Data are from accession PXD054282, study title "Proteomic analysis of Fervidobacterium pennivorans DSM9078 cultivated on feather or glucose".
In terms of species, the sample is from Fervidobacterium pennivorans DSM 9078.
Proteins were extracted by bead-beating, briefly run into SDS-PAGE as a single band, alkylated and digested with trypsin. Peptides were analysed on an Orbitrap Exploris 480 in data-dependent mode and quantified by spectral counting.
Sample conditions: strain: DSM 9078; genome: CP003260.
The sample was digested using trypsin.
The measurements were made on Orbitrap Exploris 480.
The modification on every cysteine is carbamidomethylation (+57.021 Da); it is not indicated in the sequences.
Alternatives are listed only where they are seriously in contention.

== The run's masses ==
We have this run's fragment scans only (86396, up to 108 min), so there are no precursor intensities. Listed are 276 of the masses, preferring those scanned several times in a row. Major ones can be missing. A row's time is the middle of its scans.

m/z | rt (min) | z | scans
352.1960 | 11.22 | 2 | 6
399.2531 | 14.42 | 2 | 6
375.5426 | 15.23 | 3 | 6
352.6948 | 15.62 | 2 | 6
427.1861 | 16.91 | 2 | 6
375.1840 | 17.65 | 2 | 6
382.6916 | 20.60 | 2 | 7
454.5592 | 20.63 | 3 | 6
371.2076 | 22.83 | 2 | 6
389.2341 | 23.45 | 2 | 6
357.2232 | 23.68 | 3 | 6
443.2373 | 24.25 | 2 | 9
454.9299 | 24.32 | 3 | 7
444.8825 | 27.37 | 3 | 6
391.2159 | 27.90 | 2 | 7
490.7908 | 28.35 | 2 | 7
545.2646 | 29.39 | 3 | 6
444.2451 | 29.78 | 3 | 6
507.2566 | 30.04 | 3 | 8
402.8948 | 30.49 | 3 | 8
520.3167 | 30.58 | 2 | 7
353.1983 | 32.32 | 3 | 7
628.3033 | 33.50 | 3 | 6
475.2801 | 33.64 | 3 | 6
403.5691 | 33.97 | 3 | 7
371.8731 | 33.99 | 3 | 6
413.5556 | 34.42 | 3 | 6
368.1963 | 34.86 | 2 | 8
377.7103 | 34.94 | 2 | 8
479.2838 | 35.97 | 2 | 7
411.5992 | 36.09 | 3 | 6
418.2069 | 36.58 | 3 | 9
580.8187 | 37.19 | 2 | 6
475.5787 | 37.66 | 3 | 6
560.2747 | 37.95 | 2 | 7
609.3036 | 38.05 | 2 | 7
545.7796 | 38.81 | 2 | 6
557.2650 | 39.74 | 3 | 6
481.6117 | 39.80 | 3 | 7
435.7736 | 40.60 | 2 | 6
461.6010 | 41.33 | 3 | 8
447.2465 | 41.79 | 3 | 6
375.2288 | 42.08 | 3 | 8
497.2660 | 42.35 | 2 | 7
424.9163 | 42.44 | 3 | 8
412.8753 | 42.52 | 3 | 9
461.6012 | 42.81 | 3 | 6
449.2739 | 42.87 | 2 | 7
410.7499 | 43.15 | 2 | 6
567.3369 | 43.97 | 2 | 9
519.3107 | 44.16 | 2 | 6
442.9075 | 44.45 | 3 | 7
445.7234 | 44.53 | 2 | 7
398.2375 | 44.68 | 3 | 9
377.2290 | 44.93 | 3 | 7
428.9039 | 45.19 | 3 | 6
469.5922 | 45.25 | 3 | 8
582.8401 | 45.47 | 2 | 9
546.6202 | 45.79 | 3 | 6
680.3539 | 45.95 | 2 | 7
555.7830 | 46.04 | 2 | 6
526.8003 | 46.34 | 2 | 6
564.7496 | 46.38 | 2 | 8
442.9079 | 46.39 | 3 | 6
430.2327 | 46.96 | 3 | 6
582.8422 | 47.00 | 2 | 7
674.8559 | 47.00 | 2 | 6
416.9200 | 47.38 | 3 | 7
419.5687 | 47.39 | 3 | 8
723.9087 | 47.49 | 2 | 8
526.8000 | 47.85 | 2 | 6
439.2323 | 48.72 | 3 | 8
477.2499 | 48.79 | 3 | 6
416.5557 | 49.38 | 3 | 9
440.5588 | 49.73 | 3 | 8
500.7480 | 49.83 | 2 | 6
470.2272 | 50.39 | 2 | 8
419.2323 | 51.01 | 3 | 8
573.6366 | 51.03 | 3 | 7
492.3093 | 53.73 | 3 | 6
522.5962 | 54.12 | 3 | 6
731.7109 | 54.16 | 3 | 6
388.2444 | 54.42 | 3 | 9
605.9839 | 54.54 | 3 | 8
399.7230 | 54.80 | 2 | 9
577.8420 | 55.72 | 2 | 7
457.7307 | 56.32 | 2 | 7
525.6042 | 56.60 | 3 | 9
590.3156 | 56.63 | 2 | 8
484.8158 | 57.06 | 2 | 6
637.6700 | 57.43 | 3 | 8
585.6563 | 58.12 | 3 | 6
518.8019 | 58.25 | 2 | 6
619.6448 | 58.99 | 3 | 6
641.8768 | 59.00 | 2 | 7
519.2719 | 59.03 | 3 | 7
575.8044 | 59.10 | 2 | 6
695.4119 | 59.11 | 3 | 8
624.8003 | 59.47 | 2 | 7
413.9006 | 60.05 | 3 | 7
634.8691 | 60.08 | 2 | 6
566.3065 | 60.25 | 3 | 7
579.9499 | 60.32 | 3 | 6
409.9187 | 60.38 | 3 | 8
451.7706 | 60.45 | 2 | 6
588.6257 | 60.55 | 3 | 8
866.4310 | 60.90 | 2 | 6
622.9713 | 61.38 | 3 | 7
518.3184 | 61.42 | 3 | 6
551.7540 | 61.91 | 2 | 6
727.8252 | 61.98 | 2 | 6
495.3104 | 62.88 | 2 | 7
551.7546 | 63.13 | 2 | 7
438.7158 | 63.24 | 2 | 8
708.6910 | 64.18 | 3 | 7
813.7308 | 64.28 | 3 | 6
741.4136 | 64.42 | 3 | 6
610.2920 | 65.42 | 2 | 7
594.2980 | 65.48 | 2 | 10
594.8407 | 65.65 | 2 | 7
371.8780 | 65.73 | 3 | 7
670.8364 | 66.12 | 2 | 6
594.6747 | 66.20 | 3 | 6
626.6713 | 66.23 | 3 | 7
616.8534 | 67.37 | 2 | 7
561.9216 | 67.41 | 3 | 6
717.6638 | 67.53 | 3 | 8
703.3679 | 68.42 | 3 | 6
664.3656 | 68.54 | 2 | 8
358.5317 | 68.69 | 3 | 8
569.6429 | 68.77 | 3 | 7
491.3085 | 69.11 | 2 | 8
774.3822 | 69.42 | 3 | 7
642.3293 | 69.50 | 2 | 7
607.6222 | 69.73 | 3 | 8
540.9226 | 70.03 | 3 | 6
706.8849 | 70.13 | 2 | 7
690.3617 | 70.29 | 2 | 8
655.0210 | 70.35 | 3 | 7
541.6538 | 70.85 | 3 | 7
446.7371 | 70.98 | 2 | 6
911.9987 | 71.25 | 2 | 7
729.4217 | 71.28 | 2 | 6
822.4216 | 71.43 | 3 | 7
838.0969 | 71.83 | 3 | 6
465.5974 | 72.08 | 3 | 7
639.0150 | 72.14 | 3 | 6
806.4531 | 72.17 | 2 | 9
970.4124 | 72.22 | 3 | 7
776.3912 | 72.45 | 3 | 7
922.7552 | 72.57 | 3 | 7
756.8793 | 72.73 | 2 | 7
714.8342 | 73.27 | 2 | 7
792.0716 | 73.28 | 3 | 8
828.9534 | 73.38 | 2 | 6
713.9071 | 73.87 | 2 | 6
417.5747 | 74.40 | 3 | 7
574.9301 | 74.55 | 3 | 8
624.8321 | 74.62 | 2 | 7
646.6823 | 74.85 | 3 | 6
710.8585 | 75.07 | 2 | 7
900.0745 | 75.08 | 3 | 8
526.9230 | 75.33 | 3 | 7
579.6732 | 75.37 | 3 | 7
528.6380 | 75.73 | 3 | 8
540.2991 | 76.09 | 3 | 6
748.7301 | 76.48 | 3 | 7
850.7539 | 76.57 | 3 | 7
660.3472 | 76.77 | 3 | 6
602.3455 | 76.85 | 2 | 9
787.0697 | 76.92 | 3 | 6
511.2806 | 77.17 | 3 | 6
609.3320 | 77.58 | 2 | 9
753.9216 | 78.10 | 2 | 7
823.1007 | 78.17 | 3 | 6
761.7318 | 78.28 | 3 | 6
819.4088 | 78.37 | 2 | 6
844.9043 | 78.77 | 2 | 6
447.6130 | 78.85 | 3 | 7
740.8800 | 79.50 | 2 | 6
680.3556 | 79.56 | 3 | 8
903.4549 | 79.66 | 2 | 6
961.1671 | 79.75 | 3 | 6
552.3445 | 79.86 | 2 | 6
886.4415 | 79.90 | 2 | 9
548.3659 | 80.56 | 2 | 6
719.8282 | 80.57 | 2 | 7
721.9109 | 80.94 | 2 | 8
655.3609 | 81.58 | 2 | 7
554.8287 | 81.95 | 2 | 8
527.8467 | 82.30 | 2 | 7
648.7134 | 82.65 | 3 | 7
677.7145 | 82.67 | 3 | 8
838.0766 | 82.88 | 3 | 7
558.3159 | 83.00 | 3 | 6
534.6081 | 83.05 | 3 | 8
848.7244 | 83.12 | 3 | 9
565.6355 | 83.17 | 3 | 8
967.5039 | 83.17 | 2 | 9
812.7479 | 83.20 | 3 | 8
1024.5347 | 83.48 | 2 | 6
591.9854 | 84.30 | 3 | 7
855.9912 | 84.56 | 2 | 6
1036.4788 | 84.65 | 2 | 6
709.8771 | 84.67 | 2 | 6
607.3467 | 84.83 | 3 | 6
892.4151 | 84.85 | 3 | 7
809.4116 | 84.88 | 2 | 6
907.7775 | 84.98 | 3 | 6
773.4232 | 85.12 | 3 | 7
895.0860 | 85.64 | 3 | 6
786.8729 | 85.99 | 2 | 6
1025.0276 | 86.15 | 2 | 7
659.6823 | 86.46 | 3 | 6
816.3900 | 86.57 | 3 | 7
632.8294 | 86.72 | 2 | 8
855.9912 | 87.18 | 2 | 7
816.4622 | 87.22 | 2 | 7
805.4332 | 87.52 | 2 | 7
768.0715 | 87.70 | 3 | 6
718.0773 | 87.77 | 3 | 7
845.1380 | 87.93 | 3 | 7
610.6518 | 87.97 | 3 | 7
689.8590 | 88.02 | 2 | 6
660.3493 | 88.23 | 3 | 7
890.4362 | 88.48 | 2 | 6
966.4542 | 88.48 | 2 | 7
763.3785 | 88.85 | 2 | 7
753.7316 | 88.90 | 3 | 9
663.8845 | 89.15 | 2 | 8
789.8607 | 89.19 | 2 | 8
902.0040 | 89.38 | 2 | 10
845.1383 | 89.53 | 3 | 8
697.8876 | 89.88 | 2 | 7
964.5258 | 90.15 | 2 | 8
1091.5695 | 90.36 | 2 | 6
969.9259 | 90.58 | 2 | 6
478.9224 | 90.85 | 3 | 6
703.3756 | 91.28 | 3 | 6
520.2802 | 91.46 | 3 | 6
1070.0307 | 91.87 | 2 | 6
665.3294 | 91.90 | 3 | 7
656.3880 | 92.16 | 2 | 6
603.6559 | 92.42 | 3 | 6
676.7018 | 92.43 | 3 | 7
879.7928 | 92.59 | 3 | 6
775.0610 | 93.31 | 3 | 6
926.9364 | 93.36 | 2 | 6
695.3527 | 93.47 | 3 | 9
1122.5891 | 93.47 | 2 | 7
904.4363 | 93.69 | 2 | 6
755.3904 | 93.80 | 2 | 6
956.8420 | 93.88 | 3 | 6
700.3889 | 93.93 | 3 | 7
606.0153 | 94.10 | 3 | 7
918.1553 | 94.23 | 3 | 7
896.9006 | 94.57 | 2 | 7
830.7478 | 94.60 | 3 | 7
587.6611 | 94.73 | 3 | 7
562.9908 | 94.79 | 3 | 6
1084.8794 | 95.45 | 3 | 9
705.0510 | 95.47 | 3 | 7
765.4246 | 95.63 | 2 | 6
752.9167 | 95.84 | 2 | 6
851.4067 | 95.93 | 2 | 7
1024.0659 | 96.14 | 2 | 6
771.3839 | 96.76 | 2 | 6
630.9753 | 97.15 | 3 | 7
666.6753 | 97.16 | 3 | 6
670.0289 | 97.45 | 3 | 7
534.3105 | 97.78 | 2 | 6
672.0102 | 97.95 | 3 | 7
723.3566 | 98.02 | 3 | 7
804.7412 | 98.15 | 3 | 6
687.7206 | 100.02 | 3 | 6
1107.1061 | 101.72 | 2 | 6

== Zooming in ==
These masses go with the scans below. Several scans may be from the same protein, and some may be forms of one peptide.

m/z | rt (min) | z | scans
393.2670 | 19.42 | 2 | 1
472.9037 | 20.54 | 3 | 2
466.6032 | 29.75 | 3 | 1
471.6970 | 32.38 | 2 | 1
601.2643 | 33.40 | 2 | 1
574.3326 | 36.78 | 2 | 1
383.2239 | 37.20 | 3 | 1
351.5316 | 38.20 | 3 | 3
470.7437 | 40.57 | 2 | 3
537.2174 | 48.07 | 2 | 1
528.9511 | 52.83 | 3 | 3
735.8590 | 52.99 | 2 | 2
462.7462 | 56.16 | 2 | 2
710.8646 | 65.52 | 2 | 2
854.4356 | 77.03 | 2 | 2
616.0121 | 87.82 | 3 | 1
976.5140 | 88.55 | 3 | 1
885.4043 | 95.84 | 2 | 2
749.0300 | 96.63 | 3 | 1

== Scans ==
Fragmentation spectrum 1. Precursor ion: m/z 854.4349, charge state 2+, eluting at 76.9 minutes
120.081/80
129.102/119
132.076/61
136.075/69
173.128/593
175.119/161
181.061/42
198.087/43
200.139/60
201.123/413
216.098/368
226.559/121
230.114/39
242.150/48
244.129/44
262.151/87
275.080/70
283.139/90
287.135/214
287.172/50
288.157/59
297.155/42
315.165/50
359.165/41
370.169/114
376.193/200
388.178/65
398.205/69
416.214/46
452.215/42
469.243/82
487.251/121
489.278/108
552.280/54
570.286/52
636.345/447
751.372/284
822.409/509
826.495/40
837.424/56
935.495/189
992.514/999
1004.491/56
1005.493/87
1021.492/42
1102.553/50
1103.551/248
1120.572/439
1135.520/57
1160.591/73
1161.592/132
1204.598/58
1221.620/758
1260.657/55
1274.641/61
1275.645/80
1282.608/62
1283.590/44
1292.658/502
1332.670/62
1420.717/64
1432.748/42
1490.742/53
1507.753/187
Peak identities:
175.119,y1
262.151,y2
376.193,y3
489.278,y4
636.345,y5
751.372,y6
822.409,y7
935.495,y8
992.514,y9
1120.572,y10
1221.620,y11
1292.658,y12
1420.717,y13
1507.753,y14
201.123,b2
288.157,b3
416.214,b4
487.251,b5
1332.670,b13
359.165,y3-NH3
1102.553,y10-H2O
1103.551,y10-NH3
552.280,y10-NH3++
1204.598,y11-NH3
1274.641,y12-H2O
398.205,b4-H2O
469.243,b5-H2O
570.286,b6-H2O
173.128,a2
198.087,SQ-H2O internal
216.098,SQ internal
230.114,TQ internal
242.150,GLA internal
287.135,SQA internal
297.155,VSQ-H2O internal
315.165,VSQ internal
120.081,imm F
1275.645,y12-H2O M+1
Top candidate: TVSQATQGLADFINSR
Confidence: confident
Protein: Phosphomannomutase (Ferpe_1295, H9UCY0)

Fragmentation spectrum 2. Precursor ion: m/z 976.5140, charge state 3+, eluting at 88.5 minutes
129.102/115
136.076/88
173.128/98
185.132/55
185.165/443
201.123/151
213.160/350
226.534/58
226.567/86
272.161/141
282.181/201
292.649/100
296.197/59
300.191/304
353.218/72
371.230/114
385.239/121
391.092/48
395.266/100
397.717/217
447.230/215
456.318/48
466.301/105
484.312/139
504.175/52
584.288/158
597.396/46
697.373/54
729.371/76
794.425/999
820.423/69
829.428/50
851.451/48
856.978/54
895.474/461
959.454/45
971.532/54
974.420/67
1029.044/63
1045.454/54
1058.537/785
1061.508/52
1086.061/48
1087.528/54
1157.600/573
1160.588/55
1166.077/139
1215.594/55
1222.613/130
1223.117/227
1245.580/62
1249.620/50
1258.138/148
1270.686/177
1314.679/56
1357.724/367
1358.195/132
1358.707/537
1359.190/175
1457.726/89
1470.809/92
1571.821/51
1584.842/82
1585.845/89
Peak identities:
447.230,y5
584.288,y6
292.649,y6++
697.373,y7
794.425,y8
397.717,y8++
895.474,y9
1058.537,y10
1157.600,y11
1270.686,y12
1357.724,y13
1470.809,y14
1584.842,y15
856.978,y16++
1086.061,y20++
1166.077,y21++
1222.613,y22++
1258.138,y23++
1314.679,y24++
1358.195,y25++
213.160,b2
300.191,b3
484.312,b5
597.396,b6
1215.594,b11
1457.726,b13
729.371,b13++
829.428,b15++
1249.620,y23-NH3++
282.181,b3-H2O
395.266,b4-H2O
466.301,b5-H2O
820.423,b15-H2O++
185.165,a2
456.318,a5
173.128,LS-CO internal
201.123,LS internal
272.161,SLA internal
391.092,CDD internal
504.175,LCDD internal
136.076,imm Y
1223.117,y22++ M+1
1585.845,y15 M+1
Top candidate: VLSLALCDDIDKNISIVYTPLHGTGGR
Confidence: confident
Protein: Phosphomannomutase (Ferpe_1295, H9UCY0)

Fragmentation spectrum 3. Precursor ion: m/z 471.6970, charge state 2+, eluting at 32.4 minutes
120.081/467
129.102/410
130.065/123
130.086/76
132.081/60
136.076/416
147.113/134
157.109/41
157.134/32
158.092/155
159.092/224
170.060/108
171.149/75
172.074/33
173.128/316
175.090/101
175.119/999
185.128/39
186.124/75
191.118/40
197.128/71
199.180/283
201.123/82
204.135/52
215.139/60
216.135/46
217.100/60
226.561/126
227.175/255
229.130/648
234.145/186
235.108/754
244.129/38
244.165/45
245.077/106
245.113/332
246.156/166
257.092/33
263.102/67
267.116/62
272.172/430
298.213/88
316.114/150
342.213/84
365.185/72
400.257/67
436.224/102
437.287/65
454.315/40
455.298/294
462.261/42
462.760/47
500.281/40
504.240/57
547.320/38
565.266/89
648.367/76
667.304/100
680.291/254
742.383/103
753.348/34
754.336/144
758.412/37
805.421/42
Peak identities:
147.113,y1
234.145,y2
365.185,y3
436.224,y4
565.266,y5
680.291,y6
263.102,b2
129.102,y1-H2O
130.086,y1-NH3
216.135,y2-H2O
235.108,a2
316.114,DEA internal
120.081,imm F
Top candidate: DFDEAMSK
Confidence: fairly confident
Protein: Phosphomannomutase (Ferpe_1295, H9UCY0)

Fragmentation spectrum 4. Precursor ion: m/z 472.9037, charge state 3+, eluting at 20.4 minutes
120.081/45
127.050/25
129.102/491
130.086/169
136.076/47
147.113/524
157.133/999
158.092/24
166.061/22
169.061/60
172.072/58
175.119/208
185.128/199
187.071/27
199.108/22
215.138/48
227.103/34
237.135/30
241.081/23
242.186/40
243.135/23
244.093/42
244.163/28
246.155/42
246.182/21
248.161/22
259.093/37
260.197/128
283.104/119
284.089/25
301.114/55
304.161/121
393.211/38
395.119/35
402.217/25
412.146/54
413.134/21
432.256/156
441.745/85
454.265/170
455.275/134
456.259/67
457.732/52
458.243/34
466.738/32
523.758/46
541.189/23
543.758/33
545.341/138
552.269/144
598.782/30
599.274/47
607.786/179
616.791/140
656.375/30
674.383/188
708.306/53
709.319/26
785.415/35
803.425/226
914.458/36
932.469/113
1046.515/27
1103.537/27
Peak identities:
175.119,y1
304.161,y2
432.256,y3
545.341,y4
674.383,y5
803.425,y6
402.217,y6++
932.469,y7
466.738,y7++
1046.515,y8
523.758,y8++
1103.537,y9
552.269,y9++
616.791,y10++
185.128,b2
158.092,y1-NH3
656.375,y5-H2O
785.415,y6-H2O
393.211,y6-H2O++
914.458,y7-H2O
457.732,y7-H2O++
543.758,y9-NH3++
607.786,y10-H2O++
157.133,a2
169.061,EG-H2O internal
172.072,GN internal
187.071,EG internal
215.138,IE-CO internal
241.081,EE-H2O internal
242.186,IK internal
243.135,IE internal
244.093,NE internal
259.093,EE internal
283.104,EGN-H2O internal
301.114,EGN internal
Top candidate: AIEGNEEEIKER
Confidence: confident
Protein: Phosphomannomutase (Ferpe_1295, H9UCY0)

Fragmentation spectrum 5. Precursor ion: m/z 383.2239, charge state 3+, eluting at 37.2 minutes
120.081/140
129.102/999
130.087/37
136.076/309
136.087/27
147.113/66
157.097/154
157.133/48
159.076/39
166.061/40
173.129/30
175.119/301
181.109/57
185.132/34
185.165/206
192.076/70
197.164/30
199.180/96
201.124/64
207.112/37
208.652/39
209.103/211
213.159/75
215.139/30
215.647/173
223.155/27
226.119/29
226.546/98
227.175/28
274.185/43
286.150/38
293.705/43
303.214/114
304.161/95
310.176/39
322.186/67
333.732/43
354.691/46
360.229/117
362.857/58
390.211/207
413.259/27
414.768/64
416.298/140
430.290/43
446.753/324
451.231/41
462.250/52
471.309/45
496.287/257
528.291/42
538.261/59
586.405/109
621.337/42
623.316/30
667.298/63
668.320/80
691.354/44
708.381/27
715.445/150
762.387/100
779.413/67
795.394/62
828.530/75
Peak identities:
175.119,y1
430.290,y3
215.647,y3++
708.381,y5
354.691,y5++
779.413,y6
390.211,y6++
446.753,y7++
496.287,y8++
157.097,b2
413.259,y3-NH3
528.291,y4-NH3
691.354,y5-NH3
762.387,y6-NH3
129.102,a2
185.165,VI-CO internal
213.159,VI internal
136.076,imm Y
Top candidate: GVVIAYDVRR
Confidence: confident
Protein: Phosphomannomutase (Ferpe_1295, H9UCY0)

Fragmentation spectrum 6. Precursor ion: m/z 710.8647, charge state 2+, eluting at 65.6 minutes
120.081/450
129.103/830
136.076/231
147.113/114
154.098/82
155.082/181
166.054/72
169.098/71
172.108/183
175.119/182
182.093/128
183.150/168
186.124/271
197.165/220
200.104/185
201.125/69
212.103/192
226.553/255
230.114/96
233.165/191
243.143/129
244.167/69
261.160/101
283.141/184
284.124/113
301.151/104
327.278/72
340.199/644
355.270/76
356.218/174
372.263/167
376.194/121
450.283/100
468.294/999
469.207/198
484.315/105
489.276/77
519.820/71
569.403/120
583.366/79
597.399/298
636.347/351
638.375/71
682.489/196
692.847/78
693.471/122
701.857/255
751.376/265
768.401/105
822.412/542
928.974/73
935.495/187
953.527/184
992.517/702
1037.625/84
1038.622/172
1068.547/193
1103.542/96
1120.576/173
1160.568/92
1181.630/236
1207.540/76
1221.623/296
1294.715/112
Against scan 1, the neutral mass is about 287.14 Da lighter. Recurring here: scan 1's y4, y5, y6, y7, y8, y9, y10 and y11. Moved by the same mass: that scan's b5 to 200.104 (b2 here).
Peak identities:
175.119,y1
376.194,y3
489.276,y4
636.347,y5
751.376,y6
822.412,y7
935.495,y8
992.517,y9
1120.576,y10
1221.623,y11
200.104,b2
301.151,b3
1103.542,y10-NH3
182.093,b2-H2O
283.141,b3-H2O
284.124,b3-NH3
469.207,b5-NH3
172.108,a2
701.857,prec-H2O++
120.081,imm F
Top candidate: QATQGLADFINSR
Confidence: confident
Protein: Phosphomannomutase (Ferpe_1295, H9UCY0)

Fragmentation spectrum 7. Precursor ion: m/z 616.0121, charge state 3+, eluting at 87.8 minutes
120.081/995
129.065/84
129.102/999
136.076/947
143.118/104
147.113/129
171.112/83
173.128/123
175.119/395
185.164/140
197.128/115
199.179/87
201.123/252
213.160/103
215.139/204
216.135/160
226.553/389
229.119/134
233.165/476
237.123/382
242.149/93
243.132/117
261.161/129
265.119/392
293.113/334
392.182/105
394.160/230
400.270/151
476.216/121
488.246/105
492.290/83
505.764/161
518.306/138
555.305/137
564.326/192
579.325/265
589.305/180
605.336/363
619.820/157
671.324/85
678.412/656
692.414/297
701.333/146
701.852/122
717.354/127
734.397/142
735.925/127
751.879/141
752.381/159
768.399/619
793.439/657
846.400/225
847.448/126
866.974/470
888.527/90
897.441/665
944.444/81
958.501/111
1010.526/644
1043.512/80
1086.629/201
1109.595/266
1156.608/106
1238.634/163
Peak identities:
175.119,y1
492.290,y4
579.325,y5
692.414,y6
888.527,y8
1086.629,y10
678.412,y12++
735.925,y13++
793.439,y14++
866.974,y15++
261.161,b2
958.501,b8
233.165,a2
120.081,imm F
Top candidate: LFDDIRPTPVLSFAVR
Confidence: confident
Protein: Phosphomannomutase (Ferpe_1295, H9UCY0)

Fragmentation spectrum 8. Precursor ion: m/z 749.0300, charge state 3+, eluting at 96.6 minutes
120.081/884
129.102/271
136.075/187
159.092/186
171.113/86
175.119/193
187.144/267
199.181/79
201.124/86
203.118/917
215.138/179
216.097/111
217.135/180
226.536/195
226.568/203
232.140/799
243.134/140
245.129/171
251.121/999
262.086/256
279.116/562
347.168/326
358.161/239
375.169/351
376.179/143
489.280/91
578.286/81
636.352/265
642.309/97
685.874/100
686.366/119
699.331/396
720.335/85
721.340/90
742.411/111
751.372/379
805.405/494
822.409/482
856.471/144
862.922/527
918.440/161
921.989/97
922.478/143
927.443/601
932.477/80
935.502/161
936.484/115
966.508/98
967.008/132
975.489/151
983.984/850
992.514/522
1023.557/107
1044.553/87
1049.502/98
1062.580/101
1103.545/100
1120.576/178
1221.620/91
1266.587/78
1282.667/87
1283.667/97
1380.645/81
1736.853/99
Against scan 1, the neutral mass is about 537.21 Da heavier. Shared peaks include that scan's y4, y5, y6, y7, y8, y9, y10 and y11.
Peak identities:
175.119,y1
489.280,y4
636.352,y5
751.372,y6
822.409,y7
935.502,y8
992.514,y9
1120.576,y10
1221.620,y11
262.086,b2
375.169,b3
975.489,y9-NH3
1103.545,y10-NH3
720.335,b6-H2O
171.113,GL internal
201.124,TV internal
216.097,SQ internal
120.081,imm F
136.075,imm Y
Top candidate: M[Oxidation]NIYTVSQATQGLADFINSR
Confidence: fairly confident
Not ruled out: FMLEDLVNQGYIFRGDDGR (doubtful)
Protein: Phosphomannomutase (Ferpe_1295, H9UCY0)

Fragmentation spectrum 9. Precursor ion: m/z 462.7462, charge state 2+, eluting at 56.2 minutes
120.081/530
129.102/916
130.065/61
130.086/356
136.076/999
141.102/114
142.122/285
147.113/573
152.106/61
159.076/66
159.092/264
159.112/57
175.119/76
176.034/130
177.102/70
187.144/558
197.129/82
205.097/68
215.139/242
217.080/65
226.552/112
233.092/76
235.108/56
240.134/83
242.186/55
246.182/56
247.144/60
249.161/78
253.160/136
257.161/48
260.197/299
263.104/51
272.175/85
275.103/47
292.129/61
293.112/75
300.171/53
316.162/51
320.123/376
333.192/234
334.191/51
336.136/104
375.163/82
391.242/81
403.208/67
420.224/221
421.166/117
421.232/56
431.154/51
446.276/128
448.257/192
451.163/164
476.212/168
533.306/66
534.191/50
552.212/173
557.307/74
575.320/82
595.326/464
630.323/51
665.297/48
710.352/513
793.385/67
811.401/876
Peak identities:
147.113,y1
260.197,y2
448.257,y4
595.326,y5
710.352,y6
811.401,y7
215.139,b2
665.297,b6
129.102,y1-H2O
130.086,y1-NH3
242.186,y2-H2O
793.385,y7-H2O
197.129,b2-H2O
187.144,a2
177.102,FG-CO internal
205.097,FG internal
217.080,TD internal
235.108,DF-CO internal
263.104,DF internal
320.123,DFG internal
336.136,FGM internal
451.163,DFGM internal
120.081,imm F
Top candidate: ITDFGMIK
Confidence: confident
Protein: Phosphomannomutase (Ferpe_1295, H9UCY0)

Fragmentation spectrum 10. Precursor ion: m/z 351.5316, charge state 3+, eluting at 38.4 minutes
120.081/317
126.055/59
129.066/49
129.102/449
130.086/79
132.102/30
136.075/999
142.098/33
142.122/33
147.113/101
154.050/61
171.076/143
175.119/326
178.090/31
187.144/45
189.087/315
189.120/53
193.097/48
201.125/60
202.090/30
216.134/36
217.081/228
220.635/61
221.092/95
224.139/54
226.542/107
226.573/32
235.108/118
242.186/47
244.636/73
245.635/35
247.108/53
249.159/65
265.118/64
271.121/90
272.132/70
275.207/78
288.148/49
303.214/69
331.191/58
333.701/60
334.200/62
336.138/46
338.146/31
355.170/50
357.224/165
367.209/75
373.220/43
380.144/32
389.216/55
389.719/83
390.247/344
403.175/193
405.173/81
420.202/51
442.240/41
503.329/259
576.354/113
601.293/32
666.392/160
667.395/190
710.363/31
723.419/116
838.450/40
Against scan 9, this peptide measures about 128.10 Da heavier. Shared peaks include scan 9's y1. Shifted by that mass: that scan's y4 to 576.354 (y5 here), y5 to 723.419 (y6 here), y6 to 838.450 (y7 here).
Peak identities:
147.113,y1
275.207,y2
576.354,y5
723.419,y6
838.450,y7
129.102,y1-H2O
130.086,y1-NH3
187.144,a2
120.081,imm F
Top candidate: ITDFGMIKK
Confidence: fairly confident
Protein: Phosphomannomutase (Ferpe_1295, H9UCY0)

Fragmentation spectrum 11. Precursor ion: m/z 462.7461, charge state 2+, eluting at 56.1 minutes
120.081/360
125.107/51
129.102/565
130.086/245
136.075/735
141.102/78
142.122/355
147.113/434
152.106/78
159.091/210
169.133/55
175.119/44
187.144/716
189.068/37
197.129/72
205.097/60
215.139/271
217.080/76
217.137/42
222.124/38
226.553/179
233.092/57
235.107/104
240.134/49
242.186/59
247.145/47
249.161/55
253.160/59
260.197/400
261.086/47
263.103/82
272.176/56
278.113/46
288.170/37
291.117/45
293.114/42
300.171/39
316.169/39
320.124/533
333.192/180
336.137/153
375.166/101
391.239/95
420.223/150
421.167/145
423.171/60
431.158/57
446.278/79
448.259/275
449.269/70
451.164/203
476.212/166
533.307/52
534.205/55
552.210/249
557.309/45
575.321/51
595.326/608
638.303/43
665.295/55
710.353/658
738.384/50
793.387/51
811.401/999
Same precursor as scan 9 and at about the same time. Recurring here: that scan's b2, b6, y1, y2, y4, y5, y6 and y7.
Peak identities:
147.113,y1
260.197,y2
391.239,y3
448.259,y4
595.326,y5
710.353,y6
811.401,y7
215.139,b2
665.295,b6
129.102,y1-H2O
130.086,y1-NH3
242.186,y2-H2O
793.387,y7-H2O
197.129,b2-H2O
187.144,a2
189.068,GM internal
205.097,FG internal
217.080,TD internal
235.107,DF-CO internal
263.103,DF internal
320.124,DFG internal
336.137,FGM internal
451.164,DFGM internal
120.081,imm F
Top candidate: ITDFGMIK
Confidence: confident
Protein: Phosphomannomutase (Ferpe_1295, H9UCY0)

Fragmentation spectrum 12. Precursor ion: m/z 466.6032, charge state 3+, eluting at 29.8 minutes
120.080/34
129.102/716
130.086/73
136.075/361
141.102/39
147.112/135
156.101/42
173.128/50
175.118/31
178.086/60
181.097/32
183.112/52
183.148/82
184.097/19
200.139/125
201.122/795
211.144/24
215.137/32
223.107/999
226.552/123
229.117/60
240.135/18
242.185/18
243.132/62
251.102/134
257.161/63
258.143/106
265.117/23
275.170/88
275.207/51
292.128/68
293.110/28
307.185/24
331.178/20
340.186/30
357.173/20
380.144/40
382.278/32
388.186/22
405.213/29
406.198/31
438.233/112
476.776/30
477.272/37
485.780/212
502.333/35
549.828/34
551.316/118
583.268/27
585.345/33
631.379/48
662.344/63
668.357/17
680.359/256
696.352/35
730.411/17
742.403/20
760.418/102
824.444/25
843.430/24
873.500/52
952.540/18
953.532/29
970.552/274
Peak identities:
147.112,y1
275.207,y2
502.333,y4
631.379,y5
760.418,y6
873.500,y7
970.552,y8
485.780,y8++
549.828,y9++
585.345,y10++
229.117,b2
129.102,y1-H2O
130.086,y1-NH3
307.185,y5-H2O++
742.403,y6-H2O
952.540,y8-H2O
953.532,y8-NH3
476.776,y8-H2O++
477.272,y8-NH3++
201.122,a2
340.186,PIE internal
357.173,ENI internal
583.268,PIEEN internal
696.352,PIEENI internal
Top candidate: DIAKPIEENIKK
Confidence: confident
Protein: Phosphomannomutase (Ferpe_1295, H9UCY0)

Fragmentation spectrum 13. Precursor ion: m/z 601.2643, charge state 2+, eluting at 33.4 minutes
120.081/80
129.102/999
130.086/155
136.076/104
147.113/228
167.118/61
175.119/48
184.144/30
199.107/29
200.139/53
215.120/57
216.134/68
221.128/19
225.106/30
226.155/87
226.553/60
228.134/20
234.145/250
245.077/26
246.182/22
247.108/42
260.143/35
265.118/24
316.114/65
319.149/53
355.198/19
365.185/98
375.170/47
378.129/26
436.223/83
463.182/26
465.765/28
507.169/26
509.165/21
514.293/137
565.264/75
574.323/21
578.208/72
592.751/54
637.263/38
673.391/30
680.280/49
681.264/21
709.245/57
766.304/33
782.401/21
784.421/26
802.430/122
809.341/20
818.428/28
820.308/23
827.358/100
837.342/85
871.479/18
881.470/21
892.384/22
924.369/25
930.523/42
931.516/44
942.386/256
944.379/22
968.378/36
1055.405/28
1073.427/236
Against scan 3, this peptide measures about 259.13 Da heavier. The peaks in common include that scan's y1, y2, y3, y4 and y5.
Peak identities:
147.113,y1
234.145,y2
365.185,y3
436.223,y4
565.264,y5
827.358,y7
942.386,y8
1073.427,y9
260.143,b2
375.170,b3
637.263,b5
766.304,b6
837.342,b7
968.378,b8
1055.405,b9
129.102,y1-H2O
130.086,y1-NH3
216.134,y2-H2O
809.341,y7-H2O
924.369,y8-H2O
463.182,y8-NH3++
820.308,b7-NH3
592.751,prec-NH3++
245.077,DE internal
316.114,DEA internal
378.129,DFD internal
507.169,DFDE internal
509.165,MDFD internal
120.081,imm F
Top candidate: KMDFDEAMSK
Confidence: confident
Protein: Phosphomannomutase (Ferpe_1295, H9UCY0)

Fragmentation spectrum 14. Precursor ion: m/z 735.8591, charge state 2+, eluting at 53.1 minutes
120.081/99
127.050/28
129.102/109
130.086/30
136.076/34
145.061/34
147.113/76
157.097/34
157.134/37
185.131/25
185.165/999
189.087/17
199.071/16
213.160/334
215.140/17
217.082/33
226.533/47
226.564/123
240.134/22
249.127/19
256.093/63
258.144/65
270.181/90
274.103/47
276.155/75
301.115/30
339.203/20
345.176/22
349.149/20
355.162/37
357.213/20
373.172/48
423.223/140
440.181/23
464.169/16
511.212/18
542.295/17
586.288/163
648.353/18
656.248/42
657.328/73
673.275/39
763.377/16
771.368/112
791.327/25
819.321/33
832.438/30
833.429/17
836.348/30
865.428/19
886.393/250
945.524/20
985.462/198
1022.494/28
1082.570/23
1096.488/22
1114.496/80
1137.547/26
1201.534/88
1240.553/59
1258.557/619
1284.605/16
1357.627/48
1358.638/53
Peak identities:
147.113,y1
276.155,y2
423.223,y3
586.288,y4
657.328,y5
771.368,y6
886.393,y7
985.462,y8
1114.496,y9
1201.534,y10
1258.557,y11
1357.627,y12
213.160,b2
270.181,b3
357.213,b4
129.102,y1-H2O
130.086,y1-NH3
258.144,y2-H2O
1096.488,y9-H2O
1240.553,y11-H2O
339.203,b4-H2O
185.165,a2
127.050,GS-H2O internal
145.061,GS internal
157.097,VG internal
189.087,SE-CO internal
199.071,SE-H2O internal
217.082,SE internal
256.093,GSE-H2O internal
274.103,GSE internal
301.115,DNA internal
349.149,NAY internal
373.172,VGSE internal
440.181,YFE internal
120.081,imm F
136.076,imm Y
1358.638,y12 M+1
Top candidate: IVGSEVDNAYFEK
Confidence: confident
Protein: Phosphomannomutase (Ferpe_1295, H9UCY0)

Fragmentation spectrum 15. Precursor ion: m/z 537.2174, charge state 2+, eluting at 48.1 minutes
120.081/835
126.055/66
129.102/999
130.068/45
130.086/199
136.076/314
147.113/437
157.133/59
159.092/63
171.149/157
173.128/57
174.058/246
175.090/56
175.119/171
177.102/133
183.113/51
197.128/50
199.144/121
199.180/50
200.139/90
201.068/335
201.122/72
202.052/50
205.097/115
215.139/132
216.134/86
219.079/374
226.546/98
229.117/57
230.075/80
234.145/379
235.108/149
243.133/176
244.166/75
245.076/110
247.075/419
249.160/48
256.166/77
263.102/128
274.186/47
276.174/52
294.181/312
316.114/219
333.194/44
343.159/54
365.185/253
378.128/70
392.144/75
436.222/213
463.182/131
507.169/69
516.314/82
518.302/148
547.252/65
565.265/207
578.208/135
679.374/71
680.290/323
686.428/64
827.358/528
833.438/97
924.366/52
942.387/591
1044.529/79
Against scan 13, the neutral mass is about 128.09 Da lighter. Shared peaks include scan 13's y1, y2, y3, y4, y5, y7 and y8. Moved by the same mass: scan 13's b3 to 247.075 (b2 here).
Peak identities:
147.113,y1
234.145,y2
365.185,y3
436.222,y4
565.265,y5
680.290,y6
827.358,y7
942.387,y8
247.075,b2
129.102,y1-H2O
130.086,y1-NH3
216.134,y2-H2O
547.252,y5-H2O
463.182,y8-NH3++
219.079,a2
235.108,DF-CO internal
245.076,DE internal
263.102,DF internal
316.114,DEA internal
378.128,DFD internal
392.144,FDE internal
507.169,DFDE internal
120.081,imm F
Top candidate: MDFDEAMSK
Confidence: confident
Protein: Phosphomannomutase (Ferpe_1295, H9UCY0)

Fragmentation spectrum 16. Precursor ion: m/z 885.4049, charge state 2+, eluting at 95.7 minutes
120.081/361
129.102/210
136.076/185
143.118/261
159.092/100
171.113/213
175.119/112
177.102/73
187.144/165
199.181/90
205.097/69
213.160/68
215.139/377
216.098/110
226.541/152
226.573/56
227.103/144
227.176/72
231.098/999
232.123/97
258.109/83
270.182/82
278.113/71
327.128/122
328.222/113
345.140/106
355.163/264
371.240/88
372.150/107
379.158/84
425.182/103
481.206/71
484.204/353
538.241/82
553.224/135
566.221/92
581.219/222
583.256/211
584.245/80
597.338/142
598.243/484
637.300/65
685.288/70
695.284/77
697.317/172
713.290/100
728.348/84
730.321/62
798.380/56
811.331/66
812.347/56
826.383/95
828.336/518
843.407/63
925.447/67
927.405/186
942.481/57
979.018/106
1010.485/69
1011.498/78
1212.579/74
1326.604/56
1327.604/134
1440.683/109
Peak identities:
231.098,y2
345.140,y3
828.336,y7
927.405,y8
205.097,b2
583.256,b5
730.321,b6
843.407,b7
942.481,b8
327.128,y3-H2O
566.221,b5-NH3
713.290,b6-NH3
826.383,b7-NH3
925.447,b8-NH3
177.102,a2
355.163,PEQ internal
372.150,QEN internal
425.182,NYF internal
484.204,PEQE internal
598.243,PEQEN internal
120.081,imm F
136.076,imm Y
Top candidate: GFTNYFIVPEQENPD
Confidence: confident
Protein: Phosphomannomutase (Ferpe_1295, H9UCY0)

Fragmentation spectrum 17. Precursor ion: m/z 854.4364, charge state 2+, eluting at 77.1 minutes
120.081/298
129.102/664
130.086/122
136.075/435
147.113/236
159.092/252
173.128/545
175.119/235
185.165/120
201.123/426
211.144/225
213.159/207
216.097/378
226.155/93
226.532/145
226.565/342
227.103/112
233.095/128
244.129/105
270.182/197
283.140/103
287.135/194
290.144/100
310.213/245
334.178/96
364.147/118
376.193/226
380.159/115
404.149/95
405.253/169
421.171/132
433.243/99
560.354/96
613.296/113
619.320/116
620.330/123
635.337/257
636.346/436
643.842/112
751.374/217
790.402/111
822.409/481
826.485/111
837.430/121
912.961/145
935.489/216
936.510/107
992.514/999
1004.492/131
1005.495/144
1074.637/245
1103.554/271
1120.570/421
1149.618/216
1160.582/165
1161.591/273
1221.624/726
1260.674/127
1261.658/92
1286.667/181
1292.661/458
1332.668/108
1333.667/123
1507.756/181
The same precursor as scan 1 and at about the same time. The peaks in common include that scan's y6, y7, y8, y9, y10, y11, y12 and y14.
Peak identities:
175.119,y1
376.193,y3
636.346,y5
751.374,y6
822.409,y7
935.489,y8
992.514,y9
1120.570,y10
1221.624,y11
1292.661,y12
1507.756,y14
201.123,b2
1332.668,b13
619.320,y5-NH3
1103.554,y10-NH3
173.128,a2
216.097,SQ internal
287.135,SQA internal
120.081,imm F
1333.667,b13 M+1
Top candidate: TVSQATQGLADFINSR
Confidence: confident
Protein: Phosphomannomutase (Ferpe_1295, H9UCY0)

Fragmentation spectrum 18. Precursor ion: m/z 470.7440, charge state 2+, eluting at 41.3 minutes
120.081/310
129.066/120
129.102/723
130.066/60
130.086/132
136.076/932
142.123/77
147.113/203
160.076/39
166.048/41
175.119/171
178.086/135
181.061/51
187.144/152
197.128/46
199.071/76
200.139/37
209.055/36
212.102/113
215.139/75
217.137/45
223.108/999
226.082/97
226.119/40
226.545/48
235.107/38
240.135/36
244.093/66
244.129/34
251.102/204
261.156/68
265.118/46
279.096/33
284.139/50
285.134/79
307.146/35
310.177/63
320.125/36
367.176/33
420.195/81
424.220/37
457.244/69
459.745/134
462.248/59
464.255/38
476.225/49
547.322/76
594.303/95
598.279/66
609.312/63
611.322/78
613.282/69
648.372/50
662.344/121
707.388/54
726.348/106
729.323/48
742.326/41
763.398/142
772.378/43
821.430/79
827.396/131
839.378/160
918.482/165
Against scan 9, the neutral mass is about 16.00 Da heavier. Shared peaks include scan 9's b2 and y1. Shifted by that mass: that scan's y4 to 464.255, y5 to 611.322, y6 to 726.348, y7 to 827.396.
Peak identities:
147.113,y1
464.255,y4
611.322,y5
726.348,y6
827.396,y7
215.139,b2
129.102,y1-H2O
130.086,y1-NH3
547.322,y5-CH4SO
763.398,y7-CH4SO
197.128,b2-H2O
187.144,a2
120.081,imm F
Top candidate: ITDFGM[Oxidation]IK
Confidence: confident
Protein: Phosphomannomutase (Ferpe_1295, H9UCY0)

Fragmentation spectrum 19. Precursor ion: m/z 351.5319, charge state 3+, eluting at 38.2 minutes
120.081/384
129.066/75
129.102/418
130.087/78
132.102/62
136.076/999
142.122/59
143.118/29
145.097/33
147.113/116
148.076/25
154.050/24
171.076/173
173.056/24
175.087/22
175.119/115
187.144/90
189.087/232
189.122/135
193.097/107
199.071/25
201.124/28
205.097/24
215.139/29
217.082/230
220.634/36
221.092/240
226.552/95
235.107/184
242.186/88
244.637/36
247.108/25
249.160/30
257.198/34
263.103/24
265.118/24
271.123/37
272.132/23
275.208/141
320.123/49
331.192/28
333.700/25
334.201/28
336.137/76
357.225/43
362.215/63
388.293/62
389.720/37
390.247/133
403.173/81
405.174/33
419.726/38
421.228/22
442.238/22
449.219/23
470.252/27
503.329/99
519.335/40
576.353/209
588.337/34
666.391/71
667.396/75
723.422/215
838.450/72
Same precursor as scan 10 and at about the same time. Recurring here: scan 10's y1, y2, y5, y6 and y7.
Peak identities:
147.113,y1
275.208,y2
388.293,y3
519.335,y4
576.353,y5
723.422,y6
362.215,y6++
838.450,y7
419.726,y7++
470.252,y8++
215.139,b2
129.102,y1-H2O
130.087,y1-NH3
257.198,y2-H2O
187.144,a2
320.123,DFG internal
336.137,FGM internal
449.219,FGMI internal
120.081,imm F
Top candidate: ITDFGMIKK
Confidence: confident
Protein: Phosphomannomutase (Ferpe_1295, H9UCY0)

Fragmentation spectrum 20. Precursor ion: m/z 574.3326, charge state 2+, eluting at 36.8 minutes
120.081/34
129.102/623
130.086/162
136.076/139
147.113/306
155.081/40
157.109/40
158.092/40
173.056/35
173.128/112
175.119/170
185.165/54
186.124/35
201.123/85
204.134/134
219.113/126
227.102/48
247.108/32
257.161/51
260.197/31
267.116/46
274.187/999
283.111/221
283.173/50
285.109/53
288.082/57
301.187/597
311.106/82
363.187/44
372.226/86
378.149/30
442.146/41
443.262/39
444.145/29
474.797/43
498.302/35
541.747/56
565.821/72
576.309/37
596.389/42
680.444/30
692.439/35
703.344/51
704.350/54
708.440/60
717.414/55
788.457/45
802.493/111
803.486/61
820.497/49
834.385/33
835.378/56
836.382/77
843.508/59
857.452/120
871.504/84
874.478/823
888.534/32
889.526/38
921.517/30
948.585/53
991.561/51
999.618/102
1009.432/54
Peak identities:
175.119,y1
274.187,y2
991.561,y9
596.389,b6
874.478,b8
157.109,y1-H2O
158.092,y1-NH3
257.161,y2-NH3
857.452,b8-NH3
565.821,prec-NH3++
136.076,imm Y
Top candidate: RGVVIAYDVR
Confidence: fairly confident
Protein: Phosphomannomutase (Ferpe_1295, H9UCY0)
Looks chimeric with: M[Oxidation]YMEMAAPGK, 2+, precursor 572.74. Ions: y1 147.113, y2 204.134, y3 301.187, b2 311.106, y4 372.226, b3 442.146, y5 443.262, y7 703.344, y8 834.385

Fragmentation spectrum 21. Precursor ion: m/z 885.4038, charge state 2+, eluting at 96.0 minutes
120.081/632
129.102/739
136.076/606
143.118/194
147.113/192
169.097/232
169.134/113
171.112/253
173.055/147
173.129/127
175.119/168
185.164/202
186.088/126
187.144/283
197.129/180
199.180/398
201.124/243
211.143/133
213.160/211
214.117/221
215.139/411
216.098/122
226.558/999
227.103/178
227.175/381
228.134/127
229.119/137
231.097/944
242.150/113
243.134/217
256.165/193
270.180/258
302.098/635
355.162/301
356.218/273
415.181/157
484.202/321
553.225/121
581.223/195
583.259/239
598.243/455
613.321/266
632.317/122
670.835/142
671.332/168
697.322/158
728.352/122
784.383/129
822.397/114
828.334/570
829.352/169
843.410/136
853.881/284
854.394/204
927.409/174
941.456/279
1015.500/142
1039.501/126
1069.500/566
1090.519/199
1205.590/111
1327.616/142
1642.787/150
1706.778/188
Peak identities:
231.097,y2
828.334,y7
927.409,y8
583.259,b5
843.410,b7
120.081,imm F
136.076,imm Y
Top candidate: GFTNYFIVPEQENPD
Confidence: tentative
Protein: Phosphomannomutase (Ferpe_1295, H9UCY0), if the peptide is right

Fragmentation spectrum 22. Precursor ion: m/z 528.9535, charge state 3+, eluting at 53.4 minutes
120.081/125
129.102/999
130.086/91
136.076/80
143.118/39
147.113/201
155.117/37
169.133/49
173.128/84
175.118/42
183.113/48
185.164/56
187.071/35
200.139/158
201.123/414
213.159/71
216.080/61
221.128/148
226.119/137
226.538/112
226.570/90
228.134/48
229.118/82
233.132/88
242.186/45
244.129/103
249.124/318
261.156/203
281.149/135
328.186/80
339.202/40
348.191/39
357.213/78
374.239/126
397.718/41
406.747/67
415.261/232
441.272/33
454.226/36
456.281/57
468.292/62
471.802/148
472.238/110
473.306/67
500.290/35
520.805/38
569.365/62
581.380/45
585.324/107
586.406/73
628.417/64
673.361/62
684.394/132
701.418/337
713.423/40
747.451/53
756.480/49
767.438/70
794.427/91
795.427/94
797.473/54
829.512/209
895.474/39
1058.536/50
Against scan 2, this peptide measures about 1342.68 Da lighter. Shared peaks include scan 2's y8, y8++, y9 and y10.
Peak identities:
175.118,y1
794.427,y8
397.718,y8++
895.474,y9
1058.536,y10
228.134,b2
673.361,b6-NH3
200.139,a2
136.076,imm Y
795.427,y8 M+1
Top candidate: NISIVYTPLHGTGGR
Confidence: tentative
Protein: Phosphomannomutase (Ferpe_1295, H9UCY0), if the peptide is right
Looks chimeric with: DLKDIVLNK, 2+, precursor 529.32. Ions: y1 147.113, b2 229.118, y2 261.156, b3 357.213, y3 374.239, b4 472.238, y4 473.306, b5 585.324, b6 684.394, y6 701.418, b7 797.473, y7 829.512

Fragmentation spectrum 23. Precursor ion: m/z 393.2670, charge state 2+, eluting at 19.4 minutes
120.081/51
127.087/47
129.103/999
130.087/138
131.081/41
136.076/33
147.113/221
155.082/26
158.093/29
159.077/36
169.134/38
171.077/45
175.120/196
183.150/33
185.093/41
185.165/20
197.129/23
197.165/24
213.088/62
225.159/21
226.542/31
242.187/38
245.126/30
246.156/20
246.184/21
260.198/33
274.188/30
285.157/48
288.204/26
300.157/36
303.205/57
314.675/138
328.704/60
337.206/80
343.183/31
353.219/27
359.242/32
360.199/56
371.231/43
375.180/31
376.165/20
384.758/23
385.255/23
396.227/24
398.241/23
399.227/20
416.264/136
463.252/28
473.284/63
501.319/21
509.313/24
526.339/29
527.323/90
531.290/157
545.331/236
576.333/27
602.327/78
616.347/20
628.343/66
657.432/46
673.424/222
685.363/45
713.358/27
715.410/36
Peak identities:
147.113,y1
260.198,y2
657.432,y6
526.339,b5
129.103,y1-H2O
130.087,y1-NH3
242.187,y2-H2O
396.227,b4-NH3
509.313,b5-NH3
384.758,prec-NH3++
Top candidate: KNGIIIK
Confidence: tentative
Protein: a variant or close relative of Phosphomannomutase (Ferpe_1295, H9UCY0), if the peptide is right

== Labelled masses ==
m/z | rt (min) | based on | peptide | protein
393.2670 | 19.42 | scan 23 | KNGIIIK (only a guess) | a variant or close relative of Phosphomannomutase (H9UCY0), if the peptide is right
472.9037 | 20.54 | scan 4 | AIEGNEEEIKER | Phosphomannomutase (H9UCY0)
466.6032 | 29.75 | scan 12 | DIAKPIEENIKK | Phosphomannomutase (H9UCY0)
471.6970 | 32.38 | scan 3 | DFDEAMSK | Phosphomannomutase (H9UCY0)
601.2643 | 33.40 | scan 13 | KMDFDEAMSK | Phosphomannomutase (H9UCY0)
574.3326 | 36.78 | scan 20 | RGVVIAYDVR | Phosphomannomutase (H9UCY0)
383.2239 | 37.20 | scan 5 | GVVIAYDVRR | Phosphomannomutase (H9UCY0)
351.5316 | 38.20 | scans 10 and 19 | ITDFGMIKK | Phosphomannomutase (H9UCY0)
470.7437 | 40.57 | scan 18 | ITDFGM[Oxidation]IK | Phosphomannomutase (H9UCY0)
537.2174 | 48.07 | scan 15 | MDFDEAMSK | Phosphomannomutase (H9UCY0)
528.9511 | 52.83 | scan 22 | NISIVYTPLHGTGGR (uncertain) | Phosphomannomutase (H9UCY0), if the peptide is right
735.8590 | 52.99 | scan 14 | IVGSEVDNAYFEK | Phosphomannomutase (H9UCY0)
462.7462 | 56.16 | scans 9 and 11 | ITDFGMIK | Phosphomannomutase (H9UCY0)
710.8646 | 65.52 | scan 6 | QATQGLADFINSR | Phosphomannomutase (H9UCY0)
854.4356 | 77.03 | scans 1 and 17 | TVSQATQGLADFINSR | Phosphomannomutase (H9UCY0)
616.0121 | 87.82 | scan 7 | LFDDIRPTPVLSFAVR | Phosphomannomutase (H9UCY0)
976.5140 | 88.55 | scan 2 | VLSLALCDDIDKNISIVYTPLHGTGGR | Phosphomannomutase (H9UCY0)
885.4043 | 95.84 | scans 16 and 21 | GFTNYFIVPEQENPD | Phosphomannomutase (H9UCY0)
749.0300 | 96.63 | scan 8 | M[Oxidation]NIYTVSQATQGLADFINSR | Phosphomannomutase (H9UCY0)

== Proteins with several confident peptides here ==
- Scans 1, 2, 3, 4, 5, 6, 7, 8, 9, 10, 11, 12, 13, 14, 15, 16, 17, 18, 19 and 20: 16 peptides of Phosphomannomutase (Ferpe_1295, H9UCY0). These scans cover residues 27-38, 61-80, 87-97, 119-134, 169-198, 203-242 and 252-266 of its 573 residues. Scans 21, 22 and 23 may belong here too.